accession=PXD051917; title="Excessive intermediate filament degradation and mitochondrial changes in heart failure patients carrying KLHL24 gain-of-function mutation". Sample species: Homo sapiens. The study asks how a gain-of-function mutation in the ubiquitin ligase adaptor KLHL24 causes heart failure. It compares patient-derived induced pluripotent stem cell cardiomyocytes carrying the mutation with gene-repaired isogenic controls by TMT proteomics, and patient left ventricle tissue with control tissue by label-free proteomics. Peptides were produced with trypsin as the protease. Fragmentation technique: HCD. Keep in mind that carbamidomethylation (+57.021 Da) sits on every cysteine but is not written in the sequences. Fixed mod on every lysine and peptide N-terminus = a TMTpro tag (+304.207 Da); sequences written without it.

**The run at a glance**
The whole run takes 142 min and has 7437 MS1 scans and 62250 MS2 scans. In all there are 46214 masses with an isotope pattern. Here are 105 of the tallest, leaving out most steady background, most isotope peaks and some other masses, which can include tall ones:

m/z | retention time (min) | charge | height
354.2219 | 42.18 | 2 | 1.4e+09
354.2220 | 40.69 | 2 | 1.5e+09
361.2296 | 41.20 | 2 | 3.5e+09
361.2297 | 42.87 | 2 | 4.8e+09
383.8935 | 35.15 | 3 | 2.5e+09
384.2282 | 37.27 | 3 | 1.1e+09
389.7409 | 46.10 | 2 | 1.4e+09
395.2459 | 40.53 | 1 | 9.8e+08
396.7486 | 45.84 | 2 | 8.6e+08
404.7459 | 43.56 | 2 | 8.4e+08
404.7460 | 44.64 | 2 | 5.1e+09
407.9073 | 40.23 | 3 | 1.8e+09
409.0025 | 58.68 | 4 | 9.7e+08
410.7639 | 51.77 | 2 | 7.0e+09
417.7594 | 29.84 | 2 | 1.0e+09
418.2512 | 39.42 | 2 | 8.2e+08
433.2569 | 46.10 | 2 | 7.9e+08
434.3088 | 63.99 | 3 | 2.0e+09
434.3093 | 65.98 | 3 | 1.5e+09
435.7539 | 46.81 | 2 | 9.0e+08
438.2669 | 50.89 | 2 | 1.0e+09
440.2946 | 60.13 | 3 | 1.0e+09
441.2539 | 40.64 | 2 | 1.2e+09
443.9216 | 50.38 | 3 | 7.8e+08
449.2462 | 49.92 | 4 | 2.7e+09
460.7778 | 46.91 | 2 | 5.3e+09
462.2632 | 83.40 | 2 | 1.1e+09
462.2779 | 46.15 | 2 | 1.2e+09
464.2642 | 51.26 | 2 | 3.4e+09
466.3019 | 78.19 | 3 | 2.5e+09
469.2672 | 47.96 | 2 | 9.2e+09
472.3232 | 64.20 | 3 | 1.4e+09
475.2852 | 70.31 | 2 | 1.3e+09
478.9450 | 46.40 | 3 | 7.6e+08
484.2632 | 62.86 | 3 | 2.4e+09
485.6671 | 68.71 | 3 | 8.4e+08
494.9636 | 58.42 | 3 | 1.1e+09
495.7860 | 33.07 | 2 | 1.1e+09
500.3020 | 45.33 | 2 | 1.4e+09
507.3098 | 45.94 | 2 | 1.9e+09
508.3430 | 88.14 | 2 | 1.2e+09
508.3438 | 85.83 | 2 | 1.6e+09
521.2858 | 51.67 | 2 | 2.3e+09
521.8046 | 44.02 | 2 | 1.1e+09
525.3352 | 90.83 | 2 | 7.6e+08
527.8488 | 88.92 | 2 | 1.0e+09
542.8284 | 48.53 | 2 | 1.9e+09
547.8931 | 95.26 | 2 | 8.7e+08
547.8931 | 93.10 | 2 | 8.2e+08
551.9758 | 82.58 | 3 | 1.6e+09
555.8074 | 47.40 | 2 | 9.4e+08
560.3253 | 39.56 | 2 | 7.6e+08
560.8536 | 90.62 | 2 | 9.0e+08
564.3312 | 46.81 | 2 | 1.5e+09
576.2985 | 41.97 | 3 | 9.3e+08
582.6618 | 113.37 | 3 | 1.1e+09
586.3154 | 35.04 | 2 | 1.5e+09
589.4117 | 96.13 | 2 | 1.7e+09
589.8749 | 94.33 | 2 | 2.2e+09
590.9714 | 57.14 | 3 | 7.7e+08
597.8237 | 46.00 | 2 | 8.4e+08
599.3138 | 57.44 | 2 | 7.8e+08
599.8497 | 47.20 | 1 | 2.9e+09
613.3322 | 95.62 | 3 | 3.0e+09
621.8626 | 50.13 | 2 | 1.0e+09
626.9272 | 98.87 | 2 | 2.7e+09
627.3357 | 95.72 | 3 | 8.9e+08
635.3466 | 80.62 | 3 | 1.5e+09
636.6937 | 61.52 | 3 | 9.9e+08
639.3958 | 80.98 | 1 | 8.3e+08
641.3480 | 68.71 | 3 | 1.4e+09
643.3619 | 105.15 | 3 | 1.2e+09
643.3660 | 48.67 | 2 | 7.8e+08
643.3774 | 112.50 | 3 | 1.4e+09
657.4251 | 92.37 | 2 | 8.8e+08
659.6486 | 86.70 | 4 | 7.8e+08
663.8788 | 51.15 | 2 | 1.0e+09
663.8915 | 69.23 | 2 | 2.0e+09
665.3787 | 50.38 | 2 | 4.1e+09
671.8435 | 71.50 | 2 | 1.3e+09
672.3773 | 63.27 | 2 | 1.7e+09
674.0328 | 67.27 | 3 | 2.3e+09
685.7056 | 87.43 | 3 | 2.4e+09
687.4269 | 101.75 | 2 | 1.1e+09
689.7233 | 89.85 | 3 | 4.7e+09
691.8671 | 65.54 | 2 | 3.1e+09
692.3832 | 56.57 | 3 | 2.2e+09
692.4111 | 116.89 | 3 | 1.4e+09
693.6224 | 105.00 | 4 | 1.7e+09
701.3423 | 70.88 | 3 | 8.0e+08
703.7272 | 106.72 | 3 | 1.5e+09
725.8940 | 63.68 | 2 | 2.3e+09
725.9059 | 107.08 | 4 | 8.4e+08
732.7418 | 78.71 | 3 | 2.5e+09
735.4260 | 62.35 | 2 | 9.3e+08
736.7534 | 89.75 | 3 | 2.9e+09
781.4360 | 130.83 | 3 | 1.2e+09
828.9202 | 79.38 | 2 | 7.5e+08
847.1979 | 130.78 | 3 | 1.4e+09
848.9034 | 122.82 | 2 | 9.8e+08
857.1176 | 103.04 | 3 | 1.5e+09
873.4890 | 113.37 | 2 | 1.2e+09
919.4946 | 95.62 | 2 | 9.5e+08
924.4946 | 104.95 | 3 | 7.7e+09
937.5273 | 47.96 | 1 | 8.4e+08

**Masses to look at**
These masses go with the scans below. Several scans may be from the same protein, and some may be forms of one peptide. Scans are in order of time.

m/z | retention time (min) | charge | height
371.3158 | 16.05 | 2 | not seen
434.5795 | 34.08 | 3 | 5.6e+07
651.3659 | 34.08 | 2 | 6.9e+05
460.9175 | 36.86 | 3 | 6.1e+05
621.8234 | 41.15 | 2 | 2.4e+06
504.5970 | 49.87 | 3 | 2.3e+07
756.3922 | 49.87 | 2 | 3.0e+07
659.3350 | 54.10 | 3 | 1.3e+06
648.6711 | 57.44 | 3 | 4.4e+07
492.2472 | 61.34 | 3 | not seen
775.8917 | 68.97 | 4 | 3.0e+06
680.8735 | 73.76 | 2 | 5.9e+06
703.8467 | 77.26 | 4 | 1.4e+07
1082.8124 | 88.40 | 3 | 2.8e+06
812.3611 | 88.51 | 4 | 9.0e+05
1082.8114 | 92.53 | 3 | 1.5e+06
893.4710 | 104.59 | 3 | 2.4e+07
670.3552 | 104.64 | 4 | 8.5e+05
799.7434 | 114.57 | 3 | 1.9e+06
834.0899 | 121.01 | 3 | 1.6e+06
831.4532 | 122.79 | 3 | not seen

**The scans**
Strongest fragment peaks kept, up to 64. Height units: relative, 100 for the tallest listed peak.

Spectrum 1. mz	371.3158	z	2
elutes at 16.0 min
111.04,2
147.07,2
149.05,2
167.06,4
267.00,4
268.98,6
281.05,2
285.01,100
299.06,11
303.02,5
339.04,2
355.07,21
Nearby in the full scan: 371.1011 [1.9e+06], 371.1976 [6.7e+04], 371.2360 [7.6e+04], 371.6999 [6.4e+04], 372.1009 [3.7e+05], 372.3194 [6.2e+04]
Ranking: none found

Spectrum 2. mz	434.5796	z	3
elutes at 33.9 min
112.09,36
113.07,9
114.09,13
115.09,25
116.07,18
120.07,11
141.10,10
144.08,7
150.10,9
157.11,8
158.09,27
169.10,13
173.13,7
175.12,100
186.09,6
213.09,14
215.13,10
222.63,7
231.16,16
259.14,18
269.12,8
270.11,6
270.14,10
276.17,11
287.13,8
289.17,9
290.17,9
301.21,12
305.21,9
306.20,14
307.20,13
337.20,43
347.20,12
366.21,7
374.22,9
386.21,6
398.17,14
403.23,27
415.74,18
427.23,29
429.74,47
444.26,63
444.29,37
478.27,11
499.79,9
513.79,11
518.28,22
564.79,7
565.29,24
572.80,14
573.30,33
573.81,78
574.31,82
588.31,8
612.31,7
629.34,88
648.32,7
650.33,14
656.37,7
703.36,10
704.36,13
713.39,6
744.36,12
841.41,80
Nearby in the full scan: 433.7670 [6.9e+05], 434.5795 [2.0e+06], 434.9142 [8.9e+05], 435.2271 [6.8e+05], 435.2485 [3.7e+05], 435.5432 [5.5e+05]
Ranking:
1. RPDGQPATR (confidence 0.99)
From: Basement membrane-specific heparan sulfate proteoglycan core protein (HSPG2, P98160)
Matched peaks: 112.09 -> imm. R-NH3 | 141.10 -> int PA-CO | 157.11 -> y1-H2O | 158.09 -> y1-NH3 | 169.10 -> int PA | 175.12 -> y1 | 186.09 -> int GQ | 213.09 -> int PD | 222.63 -> y4++ | 231.16 -> b1++ | 259.14 -> y2-NH3 | 270.11 -> int PDG | 270.14 -> int PAT | 276.17 -> y2 | 305.21 -> intact tag | 337.20 -> b3++ | 347.20 -> y3 | 398.17 -> int PDGQ | 427.23 -> y4-NH3 | 429.74 -> b5++ | 444.26 -> y4 | 478.27 -> b6++ | 513.79 -> b7++ | 612.31 -> y6-NH3 | 629.34 -> y6 | 656.37 -> b3-NH3 | 713.39 -> b4-NH3 | 744.36 -> y7 | 841.41 -> y8

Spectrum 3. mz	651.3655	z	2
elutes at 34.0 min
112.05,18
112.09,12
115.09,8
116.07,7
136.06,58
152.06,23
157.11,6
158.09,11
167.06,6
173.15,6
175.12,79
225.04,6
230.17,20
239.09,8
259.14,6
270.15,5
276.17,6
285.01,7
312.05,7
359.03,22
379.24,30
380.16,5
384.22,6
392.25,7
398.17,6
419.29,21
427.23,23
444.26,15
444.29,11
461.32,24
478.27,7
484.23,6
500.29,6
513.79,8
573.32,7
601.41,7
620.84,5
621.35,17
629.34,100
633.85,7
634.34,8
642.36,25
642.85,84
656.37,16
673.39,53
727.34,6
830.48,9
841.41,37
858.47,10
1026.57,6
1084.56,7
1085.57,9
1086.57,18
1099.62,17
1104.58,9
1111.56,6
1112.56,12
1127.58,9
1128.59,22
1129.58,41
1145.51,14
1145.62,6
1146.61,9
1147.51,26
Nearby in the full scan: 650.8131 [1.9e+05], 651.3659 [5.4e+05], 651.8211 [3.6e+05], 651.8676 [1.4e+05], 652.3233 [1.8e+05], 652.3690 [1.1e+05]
The same neutral mass as scan 2, in a different charge state and at about the same time. The peaks in common include scan 2's b6++, b7++, y1, y2, y4, y6 and y8.
Ranking:
1. RPDGQPATR (confidence 0.99)
From: Basement membrane-specific heparan sulfate proteoglycan core protein (HSPG2, P98160)
Matched peaks: 112.09 -> imm. R-NH3 | 157.11 -> y1-H2O | 158.09 -> y1-NH3 | 175.12 -> y1 | 259.14 -> y2-NH3 | 270.15 -> int PAT | 276.17 -> y2 | 398.17 -> int PDGQ | 427.23 -> y4-NH3 | 444.26 -> y4 | 461.32 -> b1 | 478.27 -> b6++ | 513.79 -> b7++ | 629.34 -> y6 | 642.36 -> precursor-H2O++ | 642.85 -> precursor-NH3++ | 656.37 -> b3-NH3 | 673.39 -> b3 | 727.34 -> y7-NH3 | 830.48 -> a5 | 841.41 -> y8 | 858.47 -> b5 | 1026.57 -> b7

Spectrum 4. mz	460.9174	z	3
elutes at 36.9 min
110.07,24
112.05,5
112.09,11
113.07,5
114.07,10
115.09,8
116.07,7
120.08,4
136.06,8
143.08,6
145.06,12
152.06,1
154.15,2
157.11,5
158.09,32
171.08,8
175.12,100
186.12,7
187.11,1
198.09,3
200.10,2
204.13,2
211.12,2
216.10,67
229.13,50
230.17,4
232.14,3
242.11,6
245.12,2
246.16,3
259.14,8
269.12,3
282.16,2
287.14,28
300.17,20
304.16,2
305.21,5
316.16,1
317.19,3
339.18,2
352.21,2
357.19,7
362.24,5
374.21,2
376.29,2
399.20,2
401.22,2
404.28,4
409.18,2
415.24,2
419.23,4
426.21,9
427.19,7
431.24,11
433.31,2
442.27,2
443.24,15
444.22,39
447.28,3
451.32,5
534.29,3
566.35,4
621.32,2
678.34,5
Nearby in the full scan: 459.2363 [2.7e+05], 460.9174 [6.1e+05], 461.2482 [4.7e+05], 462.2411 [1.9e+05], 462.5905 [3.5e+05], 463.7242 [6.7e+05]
Ranking:
1. GGDSGHDK (confidence 0.90)
From: Ribosomal protein S6 kinase alpha-5 (RPS6KA5, O75582)
Matched peaks: 110.07 -> imm. H | 305.21 -> intact tag | 352.21 -> y3++ | 362.24 -> b1 | 399.20 -> b6-H2O++ | 433.31 -> y1-H2O | 451.32 -> y1 | 534.29 -> b3 | 566.35 -> y2 | 621.32 -> b4 | 678.34 -> b5

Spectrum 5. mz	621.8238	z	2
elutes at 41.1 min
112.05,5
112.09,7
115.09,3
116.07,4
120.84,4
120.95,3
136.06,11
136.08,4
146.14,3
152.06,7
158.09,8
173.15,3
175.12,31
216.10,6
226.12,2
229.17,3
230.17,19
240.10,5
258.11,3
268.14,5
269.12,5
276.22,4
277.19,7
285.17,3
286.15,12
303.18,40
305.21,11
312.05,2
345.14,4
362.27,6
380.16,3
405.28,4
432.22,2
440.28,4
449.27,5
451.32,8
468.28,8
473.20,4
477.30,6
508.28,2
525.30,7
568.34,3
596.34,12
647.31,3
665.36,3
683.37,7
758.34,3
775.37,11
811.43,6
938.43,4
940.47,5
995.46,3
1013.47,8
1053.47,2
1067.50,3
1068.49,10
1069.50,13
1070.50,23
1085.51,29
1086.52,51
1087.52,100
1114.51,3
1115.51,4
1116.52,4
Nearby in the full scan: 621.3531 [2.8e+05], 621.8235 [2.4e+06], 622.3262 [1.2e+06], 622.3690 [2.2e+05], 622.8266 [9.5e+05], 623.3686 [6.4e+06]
Ranking:
1. YGASQEQR (confidence 0.99)
From: Protein O-mannosyl-transferase 1 (POMT1, Q9Y6A1)
Matched peaks: 112.09 -> imm. R-NH3 | 136.08 -> imm. Y | 158.09 -> y1-NH3 | 175.12 -> y1 | 216.10 -> int GAS | 285.17 -> y2-H2O | 286.15 -> y2-NH3 | 303.18 -> y2 | 305.21 -> intact tag | 345.14 -> int SQE | 432.22 -> y3 | 440.28 -> a1 | 468.28 -> b1 | 473.20 -> int SQEQ | 525.30 -> b2 | 568.34 -> a3 | 596.34 -> b3 | 647.31 -> y5 | 665.36 -> b4-H2O | 683.37 -> b4 | 758.34 -> y7-NH3 | 775.37 -> y7 | 811.43 -> b5 | 940.47 -> b6

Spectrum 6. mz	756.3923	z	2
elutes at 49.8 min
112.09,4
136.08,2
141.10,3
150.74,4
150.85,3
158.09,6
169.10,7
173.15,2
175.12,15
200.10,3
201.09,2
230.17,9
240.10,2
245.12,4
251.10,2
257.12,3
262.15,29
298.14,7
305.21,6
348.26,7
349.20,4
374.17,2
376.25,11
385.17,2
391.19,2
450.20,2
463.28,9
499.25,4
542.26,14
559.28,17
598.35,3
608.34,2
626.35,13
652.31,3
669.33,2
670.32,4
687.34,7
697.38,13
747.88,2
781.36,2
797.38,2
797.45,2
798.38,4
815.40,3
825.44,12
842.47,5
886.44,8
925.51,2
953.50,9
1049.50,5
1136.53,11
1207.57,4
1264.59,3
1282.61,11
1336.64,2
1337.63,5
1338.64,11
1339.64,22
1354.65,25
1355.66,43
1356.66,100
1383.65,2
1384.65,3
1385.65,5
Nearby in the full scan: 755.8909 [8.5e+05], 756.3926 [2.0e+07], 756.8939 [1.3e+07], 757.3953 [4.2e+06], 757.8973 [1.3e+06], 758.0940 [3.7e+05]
Ranking:
1. ASYAQQPAESR (confidence 0.99)
From: Basement membrane-specific heparan sulfate proteoglycan core protein (HSPG2, P98160)
Matched peaks: 112.09 -> imm. R-NH3 | 136.08 -> imm. Y | 141.10 -> int PA-CO | 158.09 -> y1-NH3 | 169.10 -> int PA | 175.12 -> y1 | 200.10 -> int AQ | 201.09 -> int AE | 245.12 -> y2-NH3 | 251.10 -> int SY | 257.12 -> int QQ | 262.15 -> y2 | 298.14 -> int PAE | 305.21 -> intact tag | 348.26 -> a1 | 374.17 -> y3-NH3 | 376.25 -> b1 | 385.17 -> int PAES | 391.19 -> y3 | 450.20 -> int SYAQ | 463.28 -> b2 | 542.26 -> y5-NH3 | 559.28 -> y5 | 598.35 -> a3 | 608.34 -> b3-H2O | 626.35 -> b3 | 669.33 -> y6-H2O | 670.32 -> y6-NH3 | 687.34 -> y6 | 697.38 -> b4 | 747.88 -> precursor-NH3++ | 797.38 -> y7-H2O | 797.45 -> a5 | 815.40 -> y7 | 825.44 -> b5 | 886.44 -> y8 | 925.51 -> a6 | 953.50 -> b6 | 1049.50 -> y9 | 1136.53 -> y10

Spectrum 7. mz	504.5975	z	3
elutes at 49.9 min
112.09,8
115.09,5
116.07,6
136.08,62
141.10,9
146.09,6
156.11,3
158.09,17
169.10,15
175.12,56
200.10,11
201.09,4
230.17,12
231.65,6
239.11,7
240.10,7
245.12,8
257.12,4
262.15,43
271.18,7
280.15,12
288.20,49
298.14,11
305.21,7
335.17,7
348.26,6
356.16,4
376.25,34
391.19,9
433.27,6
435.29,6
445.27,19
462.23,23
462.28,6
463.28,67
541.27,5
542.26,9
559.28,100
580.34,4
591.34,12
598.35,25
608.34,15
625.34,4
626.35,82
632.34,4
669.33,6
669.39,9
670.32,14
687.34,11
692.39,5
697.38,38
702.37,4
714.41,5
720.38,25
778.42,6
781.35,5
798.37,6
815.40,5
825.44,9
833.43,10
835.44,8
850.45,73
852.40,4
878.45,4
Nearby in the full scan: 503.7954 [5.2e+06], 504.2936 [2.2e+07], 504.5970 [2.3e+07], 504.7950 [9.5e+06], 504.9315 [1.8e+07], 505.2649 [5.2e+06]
Same neutral mass as scan 6, in a different charge state and at about the same time. The peaks in common include scan 6's b4, b5, y1, y2, y3, y5, y6 and y7.
Ranking:
1. ASYAQQPAESR (confidence 0.99)
From: Basement membrane-specific heparan sulfate proteoglycan core protein (HSPG2, P98160)
Matched peaks: 112.09 -> imm. R-NH3 | 136.08 -> imm. Y | 141.10 -> int PA-CO | 158.09 -> y1-NH3 | 169.10 -> int PA | 175.12 -> y1 | 200.10 -> int AQ | 201.09 -> int AE | 245.12 -> y2-NH3 | 257.12 -> int QQ | 262.15 -> y2 | 280.15 -> y5++ | 298.14 -> int PAE | 305.21 -> intact tag | 335.17 -> y6-H2O++ | 348.26 -> a1 | 376.25 -> b1 | 391.19 -> y3 | 435.29 -> a2 | 445.27 -> b2-H2O | 462.23 -> y4 | 463.28 -> b2 | 541.27 -> y5-H2O | 542.26 -> y5-NH3 | 559.28 -> y5 | 598.35 -> a3 | 608.34 -> b3-H2O | 626.35 -> b3 | 669.33 -> y6-H2O | 669.39 -> a4 | 670.32 -> y6-NH3 | 687.34 -> y6 | 697.38 -> b4 | 798.37 -> y7-NH3 | 815.40 -> y7 | 825.44 -> b5

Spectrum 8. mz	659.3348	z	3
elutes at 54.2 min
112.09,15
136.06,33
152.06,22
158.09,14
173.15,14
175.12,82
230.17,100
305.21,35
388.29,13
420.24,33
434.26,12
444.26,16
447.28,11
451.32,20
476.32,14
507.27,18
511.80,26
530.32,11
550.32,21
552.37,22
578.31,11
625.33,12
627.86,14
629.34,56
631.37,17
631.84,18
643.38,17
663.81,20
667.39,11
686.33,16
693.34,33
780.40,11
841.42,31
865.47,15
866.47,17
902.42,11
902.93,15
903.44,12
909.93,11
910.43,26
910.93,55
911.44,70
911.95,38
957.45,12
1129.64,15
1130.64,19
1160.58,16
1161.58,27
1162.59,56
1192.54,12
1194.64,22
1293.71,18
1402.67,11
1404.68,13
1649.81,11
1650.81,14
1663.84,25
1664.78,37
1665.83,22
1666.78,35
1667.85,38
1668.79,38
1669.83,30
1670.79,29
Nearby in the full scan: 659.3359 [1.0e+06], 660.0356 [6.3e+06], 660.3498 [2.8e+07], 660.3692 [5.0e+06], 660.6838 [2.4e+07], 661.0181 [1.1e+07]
Ranking:
1. EQAW(diox)QRPDGQPATR (confidence 0.35)
2. something else (confidence 0.65)
From: Basement membrane-specific heparan sulfate proteoglycan core protein (HSPG2, P98160), if the peptide is right
Matched peaks: 112.09 -> imm. R-NH3 | 158.09 -> y1-NH3 | 175.12 -> y1 | 305.21 -> intact tag | 434.26 -> b1 | 444.26 -> y4 | 629.34 -> y6 | 663.81 -> y11-NH3++ | 841.42 -> y8 | 1404.68 -> b9

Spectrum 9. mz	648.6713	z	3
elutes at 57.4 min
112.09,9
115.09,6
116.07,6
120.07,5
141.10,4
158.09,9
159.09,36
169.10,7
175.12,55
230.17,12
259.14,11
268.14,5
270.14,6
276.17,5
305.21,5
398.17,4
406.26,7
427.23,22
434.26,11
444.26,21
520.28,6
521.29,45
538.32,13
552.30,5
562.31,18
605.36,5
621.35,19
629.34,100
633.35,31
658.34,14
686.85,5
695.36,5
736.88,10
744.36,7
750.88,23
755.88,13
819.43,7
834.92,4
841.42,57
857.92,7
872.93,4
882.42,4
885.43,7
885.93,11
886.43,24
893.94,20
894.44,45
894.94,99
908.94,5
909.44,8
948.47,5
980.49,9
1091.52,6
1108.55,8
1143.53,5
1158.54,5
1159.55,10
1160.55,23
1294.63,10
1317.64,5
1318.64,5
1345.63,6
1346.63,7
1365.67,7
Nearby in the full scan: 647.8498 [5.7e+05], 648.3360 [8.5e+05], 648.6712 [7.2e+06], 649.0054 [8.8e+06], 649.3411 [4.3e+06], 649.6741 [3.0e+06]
Compared with scan 2, this peptide measures about 642.28 Da heavier. The peaks in common include that scan's y1, y2, y4, y6, y7 and y8. Moved by the same mass, divided by the ion's charge: that scan's b1++ to 552.30 (b6++ here), b3++ to 658.34 (b8++ here), b5++ to 750.88 (b10++ here), b7++ to 834.92 (b12++ here).
Ranking:
1. EQAWQRPDGQPATR (confidence 0.99)
From: Basement membrane-specific heparan sulfate proteoglycan core protein (HSPG2, P98160)
Matched peaks: 112.09 -> imm. R-NH3 | 141.10 -> int PA-CO | 158.09 -> y1-NH3 | 159.09 -> imm. W | 169.10 -> int PA | 175.12 -> y1 | 259.14 -> y2-NH3 | 270.14 -> int PAT | 276.17 -> y2 | 305.21 -> intact tag | 398.17 -> int PDGQ | 406.26 -> a1 | 427.23 -> y4-NH3 | 434.26 -> b1 | 444.26 -> y4 | 552.30 -> b6++ | 562.31 -> b2 | 605.36 -> a3 | 629.34 -> y6 | 633.35 -> b3 | 658.34 -> b8++ | 686.85 -> b9++ | 744.36 -> y7 | 750.88 -> b10++ | 755.88 -> y13++ | 819.43 -> b4 | 834.92 -> b12++ | 841.42 -> y8 | 980.49 -> y9-NH3 | 1108.55 -> y10-NH3 | 1294.63 -> y11-NH3 | 1365.67 -> y12-NH3

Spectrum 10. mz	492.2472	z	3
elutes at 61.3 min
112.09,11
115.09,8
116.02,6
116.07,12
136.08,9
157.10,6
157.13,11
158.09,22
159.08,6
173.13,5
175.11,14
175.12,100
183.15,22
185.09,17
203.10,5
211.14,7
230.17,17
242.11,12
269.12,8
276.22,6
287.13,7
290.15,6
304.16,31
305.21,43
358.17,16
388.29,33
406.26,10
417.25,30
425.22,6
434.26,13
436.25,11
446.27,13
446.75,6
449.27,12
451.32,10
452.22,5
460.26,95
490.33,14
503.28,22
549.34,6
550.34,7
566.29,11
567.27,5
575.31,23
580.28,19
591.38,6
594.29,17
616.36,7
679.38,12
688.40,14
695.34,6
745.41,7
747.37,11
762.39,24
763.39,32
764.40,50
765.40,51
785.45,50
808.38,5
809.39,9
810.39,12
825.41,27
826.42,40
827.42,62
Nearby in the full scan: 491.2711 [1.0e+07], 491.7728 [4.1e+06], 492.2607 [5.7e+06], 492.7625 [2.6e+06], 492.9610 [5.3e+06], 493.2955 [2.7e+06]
Ranking:
1. TCESLGAGGYR (confidence 0.99)
From: Basement membrane-specific heparan sulfate proteoglycan core protein (HSPG2, P98160)
Matched peaks: 112.09 -> imm. R-NH3 | 136.08 -> imm. Y | 158.09 -> y1-NH3 | 175.12 -> y1 | 305.21 -> intact tag | 406.26 -> b1 | 452.22 -> y4 | 566.29 -> b2 | 580.28 -> y6 | 695.34 -> b3 | 762.39 -> y8-H2O

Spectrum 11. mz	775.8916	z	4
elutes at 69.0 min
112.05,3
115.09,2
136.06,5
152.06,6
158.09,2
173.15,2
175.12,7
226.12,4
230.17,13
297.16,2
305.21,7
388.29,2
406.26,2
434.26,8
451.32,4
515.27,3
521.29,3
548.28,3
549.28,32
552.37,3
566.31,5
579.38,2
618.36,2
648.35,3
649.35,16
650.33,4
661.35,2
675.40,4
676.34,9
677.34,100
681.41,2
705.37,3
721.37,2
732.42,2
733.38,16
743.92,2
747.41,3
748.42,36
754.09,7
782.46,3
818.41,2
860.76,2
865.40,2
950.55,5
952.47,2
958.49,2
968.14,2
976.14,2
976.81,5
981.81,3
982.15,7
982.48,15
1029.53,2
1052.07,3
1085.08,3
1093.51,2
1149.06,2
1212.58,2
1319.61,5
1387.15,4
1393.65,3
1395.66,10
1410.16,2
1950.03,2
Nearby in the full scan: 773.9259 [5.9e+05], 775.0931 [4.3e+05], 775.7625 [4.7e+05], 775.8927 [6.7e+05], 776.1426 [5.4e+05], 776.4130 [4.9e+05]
Ranking:
1. TDEANCPTKRPEEVCGPTQFR (confidence 0.90)
From: Basement membrane-specific heparan sulfate proteoglycan core protein (HSPG2, P98160)
Matched peaks: 158.09 -> y1-NH3 | 175.12 -> y1 | 305.21 -> intact tag | 406.26 -> b1 | 521.29 -> b2 | 648.35 -> y5 | 650.33 -> b3 | 705.37 -> y6 | 721.37 -> b4 | 818.41 -> b16+++ | 860.76 -> y19+++ | 865.40 -> y7 | 976.14 -> b20+++ | 1093.51 -> y9 | 1319.61 -> y11
Likely also present: QNADPQAVTM(ox)PATETK, 3+, precursor 776.08. Ions: 451.32 -> y1 | 552.37 -> y2 | 618.36 -> b3 | 681.41 -> y3 | 733.38 -> b4 | 782.46 -> y4 | 950.55 -> y6 | 958.49 -> b6 | 1029.53 -> b7

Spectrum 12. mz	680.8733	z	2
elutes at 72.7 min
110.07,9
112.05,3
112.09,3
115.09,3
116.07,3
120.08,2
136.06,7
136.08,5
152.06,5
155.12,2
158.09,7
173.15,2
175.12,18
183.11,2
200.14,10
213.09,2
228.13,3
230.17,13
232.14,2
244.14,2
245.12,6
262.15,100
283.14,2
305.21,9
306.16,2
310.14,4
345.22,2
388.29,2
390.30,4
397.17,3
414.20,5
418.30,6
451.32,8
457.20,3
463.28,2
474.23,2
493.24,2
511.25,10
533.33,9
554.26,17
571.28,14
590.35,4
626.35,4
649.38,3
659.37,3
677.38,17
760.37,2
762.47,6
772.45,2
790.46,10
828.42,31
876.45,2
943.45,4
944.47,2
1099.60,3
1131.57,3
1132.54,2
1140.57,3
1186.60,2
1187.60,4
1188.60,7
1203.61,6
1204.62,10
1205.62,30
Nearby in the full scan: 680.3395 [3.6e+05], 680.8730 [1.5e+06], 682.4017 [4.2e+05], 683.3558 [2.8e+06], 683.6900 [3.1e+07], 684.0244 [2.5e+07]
Ranking:
1. LDGSLPPDSR (confidence 0.99)
From: Basement membrane-specific heparan sulfate proteoglycan core protein (HSPG2, P98160)
Matched peaks: 112.09 -> imm. R-NH3 | 158.09 -> y1-NH3 | 175.12 -> y1 | 213.09 -> int PD | 244.14 -> y2-H2O | 245.12 -> y2-NH3 | 262.15 -> y2 | 305.21 -> intact tag | 310.14 -> int PPD | 390.30 -> a1 | 397.17 -> int PPDS | 418.30 -> b1 | 457.20 -> y4-NH3 | 474.23 -> y4 | 533.33 -> b2 | 554.26 -> y5-NH3 | 571.28 -> y5 | 590.35 -> b3 | 649.38 -> a4 | 659.37 -> b4-H2O | 677.38 -> b4 | 762.47 -> a5 | 772.45 -> b5-H2O | 790.46 -> b5 | 828.42 -> y8 | 943.45 -> y9 | 1099.60 -> b8

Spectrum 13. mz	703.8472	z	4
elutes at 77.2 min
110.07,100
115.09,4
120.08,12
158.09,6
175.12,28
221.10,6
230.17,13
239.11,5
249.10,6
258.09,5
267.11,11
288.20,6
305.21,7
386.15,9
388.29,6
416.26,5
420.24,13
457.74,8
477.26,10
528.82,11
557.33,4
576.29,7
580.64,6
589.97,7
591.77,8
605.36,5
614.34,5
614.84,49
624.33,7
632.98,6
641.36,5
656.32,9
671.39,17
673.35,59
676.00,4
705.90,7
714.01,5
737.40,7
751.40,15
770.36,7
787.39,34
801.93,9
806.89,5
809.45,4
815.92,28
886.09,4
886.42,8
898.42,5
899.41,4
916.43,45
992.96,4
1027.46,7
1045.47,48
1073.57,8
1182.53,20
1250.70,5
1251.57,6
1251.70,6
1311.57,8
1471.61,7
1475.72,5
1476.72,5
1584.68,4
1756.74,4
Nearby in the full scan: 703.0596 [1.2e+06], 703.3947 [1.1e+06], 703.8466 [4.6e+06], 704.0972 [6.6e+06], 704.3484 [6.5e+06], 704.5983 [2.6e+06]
Ranking:
1. DGFKGDLCEHEENPCQLR (confidence 0.99)
From: Basement membrane-specific heparan sulfate proteoglycan core protein (HSPG2, P98160)
Matched peaks: 110.07 -> imm. H | 120.08 -> imm. F | 158.09 -> y1-NH3 | 175.12 -> y1 | 239.11 -> int EH-CO | 249.10 -> int EH-H2O | 258.09 -> int PC | 267.11 -> int EH | 288.20 -> y2 | 305.21 -> intact tag | 386.15 -> int PCQ | 416.26 -> y3 | 420.24 -> b1 | 477.26 -> b2 | 528.82 -> b4++ | 557.33 -> b5++ | 576.29 -> y4 | 589.97 -> b10+++ | 591.77 -> y9++ | 605.36 -> int KGD | 614.84 -> b6++ | 624.33 -> b3 | 632.98 -> b11+++ | 656.32 -> y5-NH3 | 671.39 -> b7++ | 673.35 -> y5 | 676.00 -> b12+++ | 714.01 -> b13+++ | 751.40 -> b8++ | 770.36 -> y6-NH3 | 787.39 -> y6 | 815.92 -> b9++ | 898.42 -> y7-H2O | 899.41 -> y7-NH3 | 916.43 -> y7 | 1027.46 -> y8-H2O | 1045.47 -> y8 | 1182.53 -> y9 | 1311.57 -> y10 | 1471.61 -> y11 | 1584.68 -> y12 | 1756.74 -> y14

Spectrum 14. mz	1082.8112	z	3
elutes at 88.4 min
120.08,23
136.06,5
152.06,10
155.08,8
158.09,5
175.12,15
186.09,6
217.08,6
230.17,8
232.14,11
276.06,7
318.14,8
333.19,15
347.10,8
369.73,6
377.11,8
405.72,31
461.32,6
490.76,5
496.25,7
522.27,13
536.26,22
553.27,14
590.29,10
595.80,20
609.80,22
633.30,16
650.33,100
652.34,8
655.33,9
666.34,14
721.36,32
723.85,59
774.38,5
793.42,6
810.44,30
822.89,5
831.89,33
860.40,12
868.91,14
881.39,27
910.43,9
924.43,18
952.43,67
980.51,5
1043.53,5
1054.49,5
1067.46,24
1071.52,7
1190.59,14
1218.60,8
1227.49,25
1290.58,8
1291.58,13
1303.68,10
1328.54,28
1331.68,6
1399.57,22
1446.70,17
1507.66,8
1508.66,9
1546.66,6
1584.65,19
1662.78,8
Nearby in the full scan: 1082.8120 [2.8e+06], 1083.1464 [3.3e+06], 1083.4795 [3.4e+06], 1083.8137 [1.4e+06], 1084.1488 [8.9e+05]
Ranking:
1. RFSDTCFLDTDGQATCDACAPGYTGR (confidence 0.99)
From: Basement membrane-specific heparan sulfate proteoglycan core protein (HSPG2, P98160)
Matched peaks: 120.08 -> imm. F | 155.08 -> int PG | 158.09 -> y1-NH3 | 175.12 -> y1 | 186.09 -> int GQ | 217.08 -> int DT | 232.14 -> y2 | 276.06 -> int CD | 318.14 -> int PGY | 333.19 -> y3 | 347.10 -> int CDA | 377.11 -> int DTC | 405.72 -> b4++ | 461.32 -> b1 | 496.25 -> y4 | 536.26 -> b6++ | 553.27 -> y5 | 609.80 -> b7++ | 633.30 -> y6-NH3 | 650.33 -> y6 | 666.34 -> b8++ | 721.36 -> y7 | 723.85 -> b9++ | 774.38 -> b10++ | 793.42 -> b4-NH3 | 810.44 -> b4 | 822.89 -> b11-H2O++ | 831.89 -> b11++ | 860.40 -> b12++ | 881.39 -> y8 | 924.43 -> b13++ | 952.43 -> y9 | 1043.53 -> a6 | 1054.49 -> b6-NH3 | 1067.46 -> y10 | 1071.52 -> b6 | 1190.59 -> a7 | 1218.60 -> b7 | 1227.49 -> y11 | 1303.68 -> a8 | 1328.54 -> y12 | 1331.68 -> b8 | 1399.57 -> y13 | 1446.70 -> b9 | 1584.65 -> y15 | 1662.78 -> b11

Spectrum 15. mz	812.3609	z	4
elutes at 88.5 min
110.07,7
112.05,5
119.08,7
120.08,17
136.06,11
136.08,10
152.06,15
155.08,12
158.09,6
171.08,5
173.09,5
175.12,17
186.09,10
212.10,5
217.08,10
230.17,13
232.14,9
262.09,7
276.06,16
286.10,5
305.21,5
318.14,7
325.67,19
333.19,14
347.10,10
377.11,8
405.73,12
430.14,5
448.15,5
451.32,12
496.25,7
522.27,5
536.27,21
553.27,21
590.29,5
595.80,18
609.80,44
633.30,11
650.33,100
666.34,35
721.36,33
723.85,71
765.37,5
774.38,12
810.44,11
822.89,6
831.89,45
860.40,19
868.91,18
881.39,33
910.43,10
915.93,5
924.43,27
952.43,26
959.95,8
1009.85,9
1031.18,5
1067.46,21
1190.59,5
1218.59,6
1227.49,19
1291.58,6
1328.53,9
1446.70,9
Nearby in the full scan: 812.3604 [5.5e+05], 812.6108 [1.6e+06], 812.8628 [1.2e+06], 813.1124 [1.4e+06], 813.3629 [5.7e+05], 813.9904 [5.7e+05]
Same neutral mass as scan 14, in a different charge state and at about the same time. Shared peaks include that scan's y5, y6, y7, y8, y9, y10, y11 and y12.
Ranking:
1. RFSDTCFLDTDGQATCDACAPGYTGR (confidence 0.99)
From: Basement membrane-specific heparan sulfate proteoglycan core protein (HSPG2, P98160)
Matched peaks: 120.08 -> imm. F | 136.08 -> imm. Y | 155.08 -> int PG | 158.09 -> y1-NH3 | 173.09 -> int AT | 175.12 -> y1 | 186.09 -> int GQ | 217.08 -> int DT | 232.14 -> y2 | 262.09 -> int TC | 276.06 -> int CD | 305.21 -> intact tag | 318.14 -> int PGY | 325.67 -> y6++ | 333.19 -> y3 | 347.10 -> int CDA | 377.11 -> int DTC | 405.73 -> b4++ | 448.15 -> int ATCD | 496.25 -> y4 | 536.27 -> b6++ | 553.27 -> y5 | 609.80 -> b7++ | 633.30 -> y6-NH3 | 650.33 -> y6 | 666.34 -> b8++ | 721.36 -> y7 | 723.85 -> b9++ | 765.37 -> b10-H2O++ | 774.38 -> b10++ | 810.44 -> b4 | 822.89 -> b11-H2O++ | 831.89 -> b11++ | 860.40 -> b12++ | 881.39 -> y8 | 924.43 -> b13++ | 952.43 -> y9 | 959.95 -> b14++ | 1067.46 -> y10 | 1190.59 -> a7 | 1218.59 -> b7 | 1227.49 -> y11 | 1328.53 -> y12 | 1446.70 -> b9

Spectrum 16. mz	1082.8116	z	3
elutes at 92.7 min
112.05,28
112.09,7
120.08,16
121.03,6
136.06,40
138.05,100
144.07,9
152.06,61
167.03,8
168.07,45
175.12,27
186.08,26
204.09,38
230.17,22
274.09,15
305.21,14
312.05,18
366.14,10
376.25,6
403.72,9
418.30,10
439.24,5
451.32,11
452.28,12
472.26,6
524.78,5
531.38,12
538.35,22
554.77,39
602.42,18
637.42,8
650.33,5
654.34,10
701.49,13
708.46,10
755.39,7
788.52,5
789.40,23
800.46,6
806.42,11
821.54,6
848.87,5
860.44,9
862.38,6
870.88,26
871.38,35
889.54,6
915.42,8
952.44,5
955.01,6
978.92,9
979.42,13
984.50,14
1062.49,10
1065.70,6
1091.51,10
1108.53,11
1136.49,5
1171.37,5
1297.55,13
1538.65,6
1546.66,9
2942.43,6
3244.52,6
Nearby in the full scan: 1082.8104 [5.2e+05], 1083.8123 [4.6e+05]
Ranking:
1. FSDTCFLDTDGQATCDACAPGYTGRR (confidence 0.90)
From: Basement membrane-specific heparan sulfate proteoglycan core protein (HSPG2, P98160)
Matched peaks: 112.09 -> imm. R-NH3 | 120.08 -> imm. F | 175.12 -> y1 | 305.21 -> intact tag | 403.72 -> y7++ | 439.24 -> y8++ | 452.28 -> b1 | 472.26 -> y4-NH3 | 554.77 -> y10++ | 654.34 -> b3 | 755.39 -> b4 | 789.40 -> y7-NH3 | 806.42 -> y7 | 860.44 -> y8-NH3 | 862.38 -> y16-NH3++ | 870.88 -> y16++ | 871.38 -> y16++ M+1 | 915.42 -> b5 | 978.92 -> y18++ | 979.42 -> y18++ M+1 | 1062.49 -> b6 | 1091.51 -> y10-NH3 | 1108.53 -> y10 | 1538.65 -> y14-NH3

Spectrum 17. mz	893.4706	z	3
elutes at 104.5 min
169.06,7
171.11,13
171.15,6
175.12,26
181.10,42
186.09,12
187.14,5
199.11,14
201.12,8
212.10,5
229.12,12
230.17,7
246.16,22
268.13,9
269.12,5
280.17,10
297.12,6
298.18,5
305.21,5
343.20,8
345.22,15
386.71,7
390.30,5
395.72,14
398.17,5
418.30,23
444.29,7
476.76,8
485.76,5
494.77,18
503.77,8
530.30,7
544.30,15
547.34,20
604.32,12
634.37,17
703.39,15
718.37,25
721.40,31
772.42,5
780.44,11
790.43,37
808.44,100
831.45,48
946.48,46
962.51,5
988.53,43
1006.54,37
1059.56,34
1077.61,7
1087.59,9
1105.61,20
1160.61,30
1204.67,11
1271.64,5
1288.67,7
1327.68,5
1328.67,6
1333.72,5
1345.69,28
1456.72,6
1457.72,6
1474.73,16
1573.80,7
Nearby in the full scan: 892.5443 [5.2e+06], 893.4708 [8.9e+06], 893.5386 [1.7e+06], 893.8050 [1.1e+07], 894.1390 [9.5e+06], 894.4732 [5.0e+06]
Ranking:
1. IESSSPTVVEGQTLDLNCVVAR (confidence 0.99)
From: Basement membrane-specific heparan sulfate proteoglycan core protein (HSPG2, P98160)
Matched peaks: 171.11 -> int VA | 175.12 -> y1 | 181.10 -> int PT-H2O | 186.09 -> int GQ | 199.11 -> int PT | 201.12 -> int TV | 229.12 -> int VE | 246.16 -> y2 | 280.17 -> int PTV-H2O | 298.18 -> int PTV | 305.21 -> intact tag | 343.20 -> int QTL | 345.22 -> y3 | 390.30 -> a1 | 418.30 -> b1 | 444.29 -> y4 | 547.34 -> b2 | 604.32 -> y5 | 634.37 -> b3 | 703.39 -> b4-H2O | 718.37 -> y6 | 721.40 -> b4 | 780.44 -> a5 | 790.43 -> b5-H2O | 808.44 -> b5 | 831.45 -> y7 | 946.48 -> y8 | 988.53 -> b7-H2O | 1006.54 -> b7 | 1059.56 -> y9 | 1077.61 -> a8 | 1087.59 -> b8-H2O | 1105.61 -> b8 | 1160.61 -> y10 | 1204.67 -> b9 | 1271.64 -> y11-NH3 | 1288.67 -> y11 | 1327.68 -> y12-H2O | 1328.67 -> y12-NH3 | 1333.72 -> b10 | 1345.69 -> y12 | 1456.72 -> y13-H2O | 1457.72 -> y13-NH3 | 1474.73 -> y13 | 1573.80 -> y14

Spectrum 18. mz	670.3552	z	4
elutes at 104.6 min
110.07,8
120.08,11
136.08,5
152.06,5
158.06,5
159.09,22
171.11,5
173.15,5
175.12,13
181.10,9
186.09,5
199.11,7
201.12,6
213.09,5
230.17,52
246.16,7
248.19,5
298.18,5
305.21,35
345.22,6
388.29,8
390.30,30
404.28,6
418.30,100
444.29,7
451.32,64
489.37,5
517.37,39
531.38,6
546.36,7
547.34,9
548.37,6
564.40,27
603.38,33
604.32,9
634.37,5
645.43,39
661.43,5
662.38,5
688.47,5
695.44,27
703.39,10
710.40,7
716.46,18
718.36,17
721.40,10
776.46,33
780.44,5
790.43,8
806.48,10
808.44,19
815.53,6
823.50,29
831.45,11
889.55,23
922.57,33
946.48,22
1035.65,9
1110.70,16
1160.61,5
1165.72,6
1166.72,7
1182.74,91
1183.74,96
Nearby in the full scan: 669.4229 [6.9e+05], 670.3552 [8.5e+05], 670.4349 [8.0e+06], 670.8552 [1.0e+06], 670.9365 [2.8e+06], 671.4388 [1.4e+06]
Same neutral mass as scan 17, in a different charge state and at about the same time. Shared peaks include that scan's y2, y3, y4, y5, y6, y7, y8 and y10.
Ranking:
1. IESSSPTVVEGQTLDLNCVVAR (confidence 0.99)
From: Basement membrane-specific heparan sulfate proteoglycan core protein (HSPG2, P98160)
Matched peaks: 175.12 -> y1 | 246.16 -> y2 | 298.18 -> int PTV | 305.21 -> intact tag | 345.22 -> y3 | 390.30 -> a1 | 418.30 -> b1 | 444.29 -> y4 | 547.34 -> b2 | 604.32 -> y5 | 634.37 -> b3 | 703.39 -> b4-H2O | 718.36 -> y6 | 721.40 -> b4 | 780.44 -> a5 | 790.43 -> b5-H2O | 808.44 -> b5 | 831.45 -> y7 | 946.48 -> y8 | 1160.61 -> y10

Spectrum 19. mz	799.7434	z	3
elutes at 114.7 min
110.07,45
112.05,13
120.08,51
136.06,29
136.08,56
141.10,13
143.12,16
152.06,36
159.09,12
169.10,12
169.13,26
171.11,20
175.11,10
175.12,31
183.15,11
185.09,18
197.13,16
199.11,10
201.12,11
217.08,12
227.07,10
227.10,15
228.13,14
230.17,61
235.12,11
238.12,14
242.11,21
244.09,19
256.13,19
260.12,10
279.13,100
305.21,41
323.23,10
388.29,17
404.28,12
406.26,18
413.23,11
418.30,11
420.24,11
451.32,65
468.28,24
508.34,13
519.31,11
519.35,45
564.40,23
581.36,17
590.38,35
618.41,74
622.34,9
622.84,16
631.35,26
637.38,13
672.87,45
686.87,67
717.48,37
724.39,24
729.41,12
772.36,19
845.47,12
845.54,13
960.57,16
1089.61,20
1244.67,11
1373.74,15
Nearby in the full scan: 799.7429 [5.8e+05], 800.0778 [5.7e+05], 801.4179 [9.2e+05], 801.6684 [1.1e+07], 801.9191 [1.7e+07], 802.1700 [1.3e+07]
Ranking:
1. TLVVQDEPVGGDTPASFTPY (confidence 0.90)
From: Lysine-specific demethylase 3B (KDM3B, Q7LBC6)
Matched peaks: 120.08 -> imm. F | 136.08 -> imm. Y | 238.12 -> int PAS-H2O | 256.13 -> int PAS | 279.13 -> y2 | 305.21 -> intact tag | 406.26 -> b1 | 519.35 -> b2 | 618.41 -> b3 | 717.48 -> b4 | 845.54 -> b5 | 960.57 -> b6 | 1089.61 -> b7

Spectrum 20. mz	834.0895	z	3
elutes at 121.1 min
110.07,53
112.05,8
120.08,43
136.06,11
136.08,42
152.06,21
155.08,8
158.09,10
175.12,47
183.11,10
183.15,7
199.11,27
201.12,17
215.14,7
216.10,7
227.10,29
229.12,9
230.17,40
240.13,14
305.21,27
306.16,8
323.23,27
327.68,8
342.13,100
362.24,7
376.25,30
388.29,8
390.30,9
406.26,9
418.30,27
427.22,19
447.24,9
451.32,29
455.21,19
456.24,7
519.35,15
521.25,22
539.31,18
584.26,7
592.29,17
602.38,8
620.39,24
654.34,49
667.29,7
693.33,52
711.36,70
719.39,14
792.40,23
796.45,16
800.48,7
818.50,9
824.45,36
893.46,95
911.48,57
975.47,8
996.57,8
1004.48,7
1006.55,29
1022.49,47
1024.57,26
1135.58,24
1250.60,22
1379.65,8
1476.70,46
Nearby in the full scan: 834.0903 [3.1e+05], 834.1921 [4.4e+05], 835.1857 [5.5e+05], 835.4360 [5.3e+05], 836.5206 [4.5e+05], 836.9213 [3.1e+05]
Ranking:
1. AYDGLSLPEDIETVTASQMR (confidence 0.99)
From: Basement membrane-specific heparan sulfate proteoglycan core protein (HSPG2, P98160)
Matched peaks: 136.08 -> imm. Y | 158.09 -> y1-NH3 | 175.12 -> y1 | 183.11 -> int LS-H2O | 199.11 -> int PE-CO | 201.12 -> int LS | 216.10 -> int SQ | 227.10 -> int PE | 229.12 -> int DI | 305.21 -> intact tag | 306.16 -> y2 | 342.13 -> int PED | 376.25 -> b1 | 427.22 -> int SLPE | 455.21 -> int LPED | 521.25 -> y4 | 539.31 -> b2 | 584.26 -> int PEDIE | 592.29 -> y5 | 654.34 -> b3 | 693.33 -> y6 | 711.36 -> b4 | 792.40 -> y7 | 796.45 -> a5 | 824.45 -> b5 | 911.48 -> b6 | 996.57 -> a7 | 1004.48 -> y9-H2O | 1006.55 -> b7-H2O | 1022.49 -> y9 | 1024.57 -> b7 | 1135.58 -> y10 | 1250.60 -> y11 | 1379.65 -> y12 | 1476.70 -> y13

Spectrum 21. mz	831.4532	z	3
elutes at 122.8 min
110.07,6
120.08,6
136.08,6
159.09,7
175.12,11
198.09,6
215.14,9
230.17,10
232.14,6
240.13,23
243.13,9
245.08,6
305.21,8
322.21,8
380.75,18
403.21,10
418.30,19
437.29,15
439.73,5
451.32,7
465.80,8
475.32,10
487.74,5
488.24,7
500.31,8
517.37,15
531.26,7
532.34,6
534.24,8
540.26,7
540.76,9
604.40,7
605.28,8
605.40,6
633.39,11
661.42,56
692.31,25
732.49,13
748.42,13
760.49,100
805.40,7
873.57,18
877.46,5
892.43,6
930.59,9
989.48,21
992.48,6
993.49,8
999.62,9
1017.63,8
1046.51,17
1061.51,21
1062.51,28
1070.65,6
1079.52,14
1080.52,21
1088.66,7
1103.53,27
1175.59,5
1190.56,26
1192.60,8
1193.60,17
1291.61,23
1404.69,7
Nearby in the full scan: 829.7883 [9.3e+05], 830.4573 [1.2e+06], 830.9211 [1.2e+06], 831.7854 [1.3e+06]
Ranking:
1. LVSGVLGSALTSGGPSLSAMGNGR (confidence 0.99)
From: Lysine-specific demethylase 3B (KDM3B, Q7LBC6)
Matched peaks: 175.12 -> y1 | 215.14 -> int LT | 232.14 -> y2 | 305.21 -> intact tag | 403.21 -> y4 | 418.30 -> b1 | 517.37 -> b2 | 534.24 -> y5 | 604.40 -> b3 | 605.28 -> y6 | 661.42 -> b4 | 692.31 -> y7 | 732.49 -> a5 | 760.49 -> b5 | 805.40 -> y8 | 873.57 -> b6 | 892.43 -> y9 | 930.59 -> b7 | 989.48 -> y10 | 999.62 -> b8-H2O | 1017.63 -> b8 | 1046.51 -> y11 | 1070.65 -> b9-H2O | 1088.66 -> b9 | 1103.53 -> y12 | 1190.56 -> y13 | 1291.61 -> y14 | 1404.69 -> y15

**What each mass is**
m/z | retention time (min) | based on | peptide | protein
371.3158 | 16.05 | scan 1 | unlabelled | -
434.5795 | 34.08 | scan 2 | RPDGQPATR | HSPG2
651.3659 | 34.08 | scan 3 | RPDGQPATR | HSPG2
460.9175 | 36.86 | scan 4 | GGDSGHDK | RPS6KA5
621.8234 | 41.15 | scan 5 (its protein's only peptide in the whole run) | YGASQEQR | POMT1 (rests on one peptide)
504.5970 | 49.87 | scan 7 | ASYAQQPAESR | HSPG2
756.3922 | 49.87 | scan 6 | ASYAQQPAESR | HSPG2
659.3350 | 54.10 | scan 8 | EQAW(diox)QRPDGQPATR (only a guess) | HSPG2, if the peptide is right
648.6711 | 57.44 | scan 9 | EQAWQRPDGQPATR | HSPG2
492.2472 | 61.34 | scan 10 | TCESLGAGGYR | HSPG2
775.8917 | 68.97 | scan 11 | TDEANCPTKRPEEVCGPTQFR | HSPG2
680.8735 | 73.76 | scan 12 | LDGSLPPDSR | HSPG2
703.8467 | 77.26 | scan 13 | DGFKGDLCEHEENPCQLR | HSPG2
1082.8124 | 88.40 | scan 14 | RFSDTCFLDTDGQATCDACAPGYTGR | HSPG2
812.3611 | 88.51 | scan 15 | RFSDTCFLDTDGQATCDACAPGYTGR | HSPG2
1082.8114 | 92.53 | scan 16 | FSDTCFLDTDGQATCDACAPGYTGRR | HSPG2
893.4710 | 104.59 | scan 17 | IESSSPTVVEGQTLDLNCVVAR | HSPG2
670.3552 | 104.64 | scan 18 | IESSSPTVVEGQTLDLNCVVAR | HSPG2
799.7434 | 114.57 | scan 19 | TLVVQDEPVGGDTPASFTPY | KDM3B
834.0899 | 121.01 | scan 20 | AYDGLSLPEDIETVTASQMR | HSPG2
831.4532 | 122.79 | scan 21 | LVSGVLGSALTSGGPSLSAMGNGR | KDM3B

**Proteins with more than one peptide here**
- Scans 2, 3, 6, 7, 9, 10, 11, 12, 13, 14, 15, 16, 17, 18 and 20: 11 peptides of Basement membrane-specific heparan sulfate proteoglycan core protein (HSPG2, P98160). These scans cover residues 28-47, 354-374, 824-850, 1061-1074, 1091-1101, 1627-1637, 2634-2655, 3611-3620 and 4133-4150 of its 4391 residues. Scan 8 may belong here too.
- Scans 19 and 21: 2 peptides of Lysine-specific demethylase 3B (KDM3B, Q7LBC6). These scans cover residues 366-385 and 701-724 of its 1761 residues.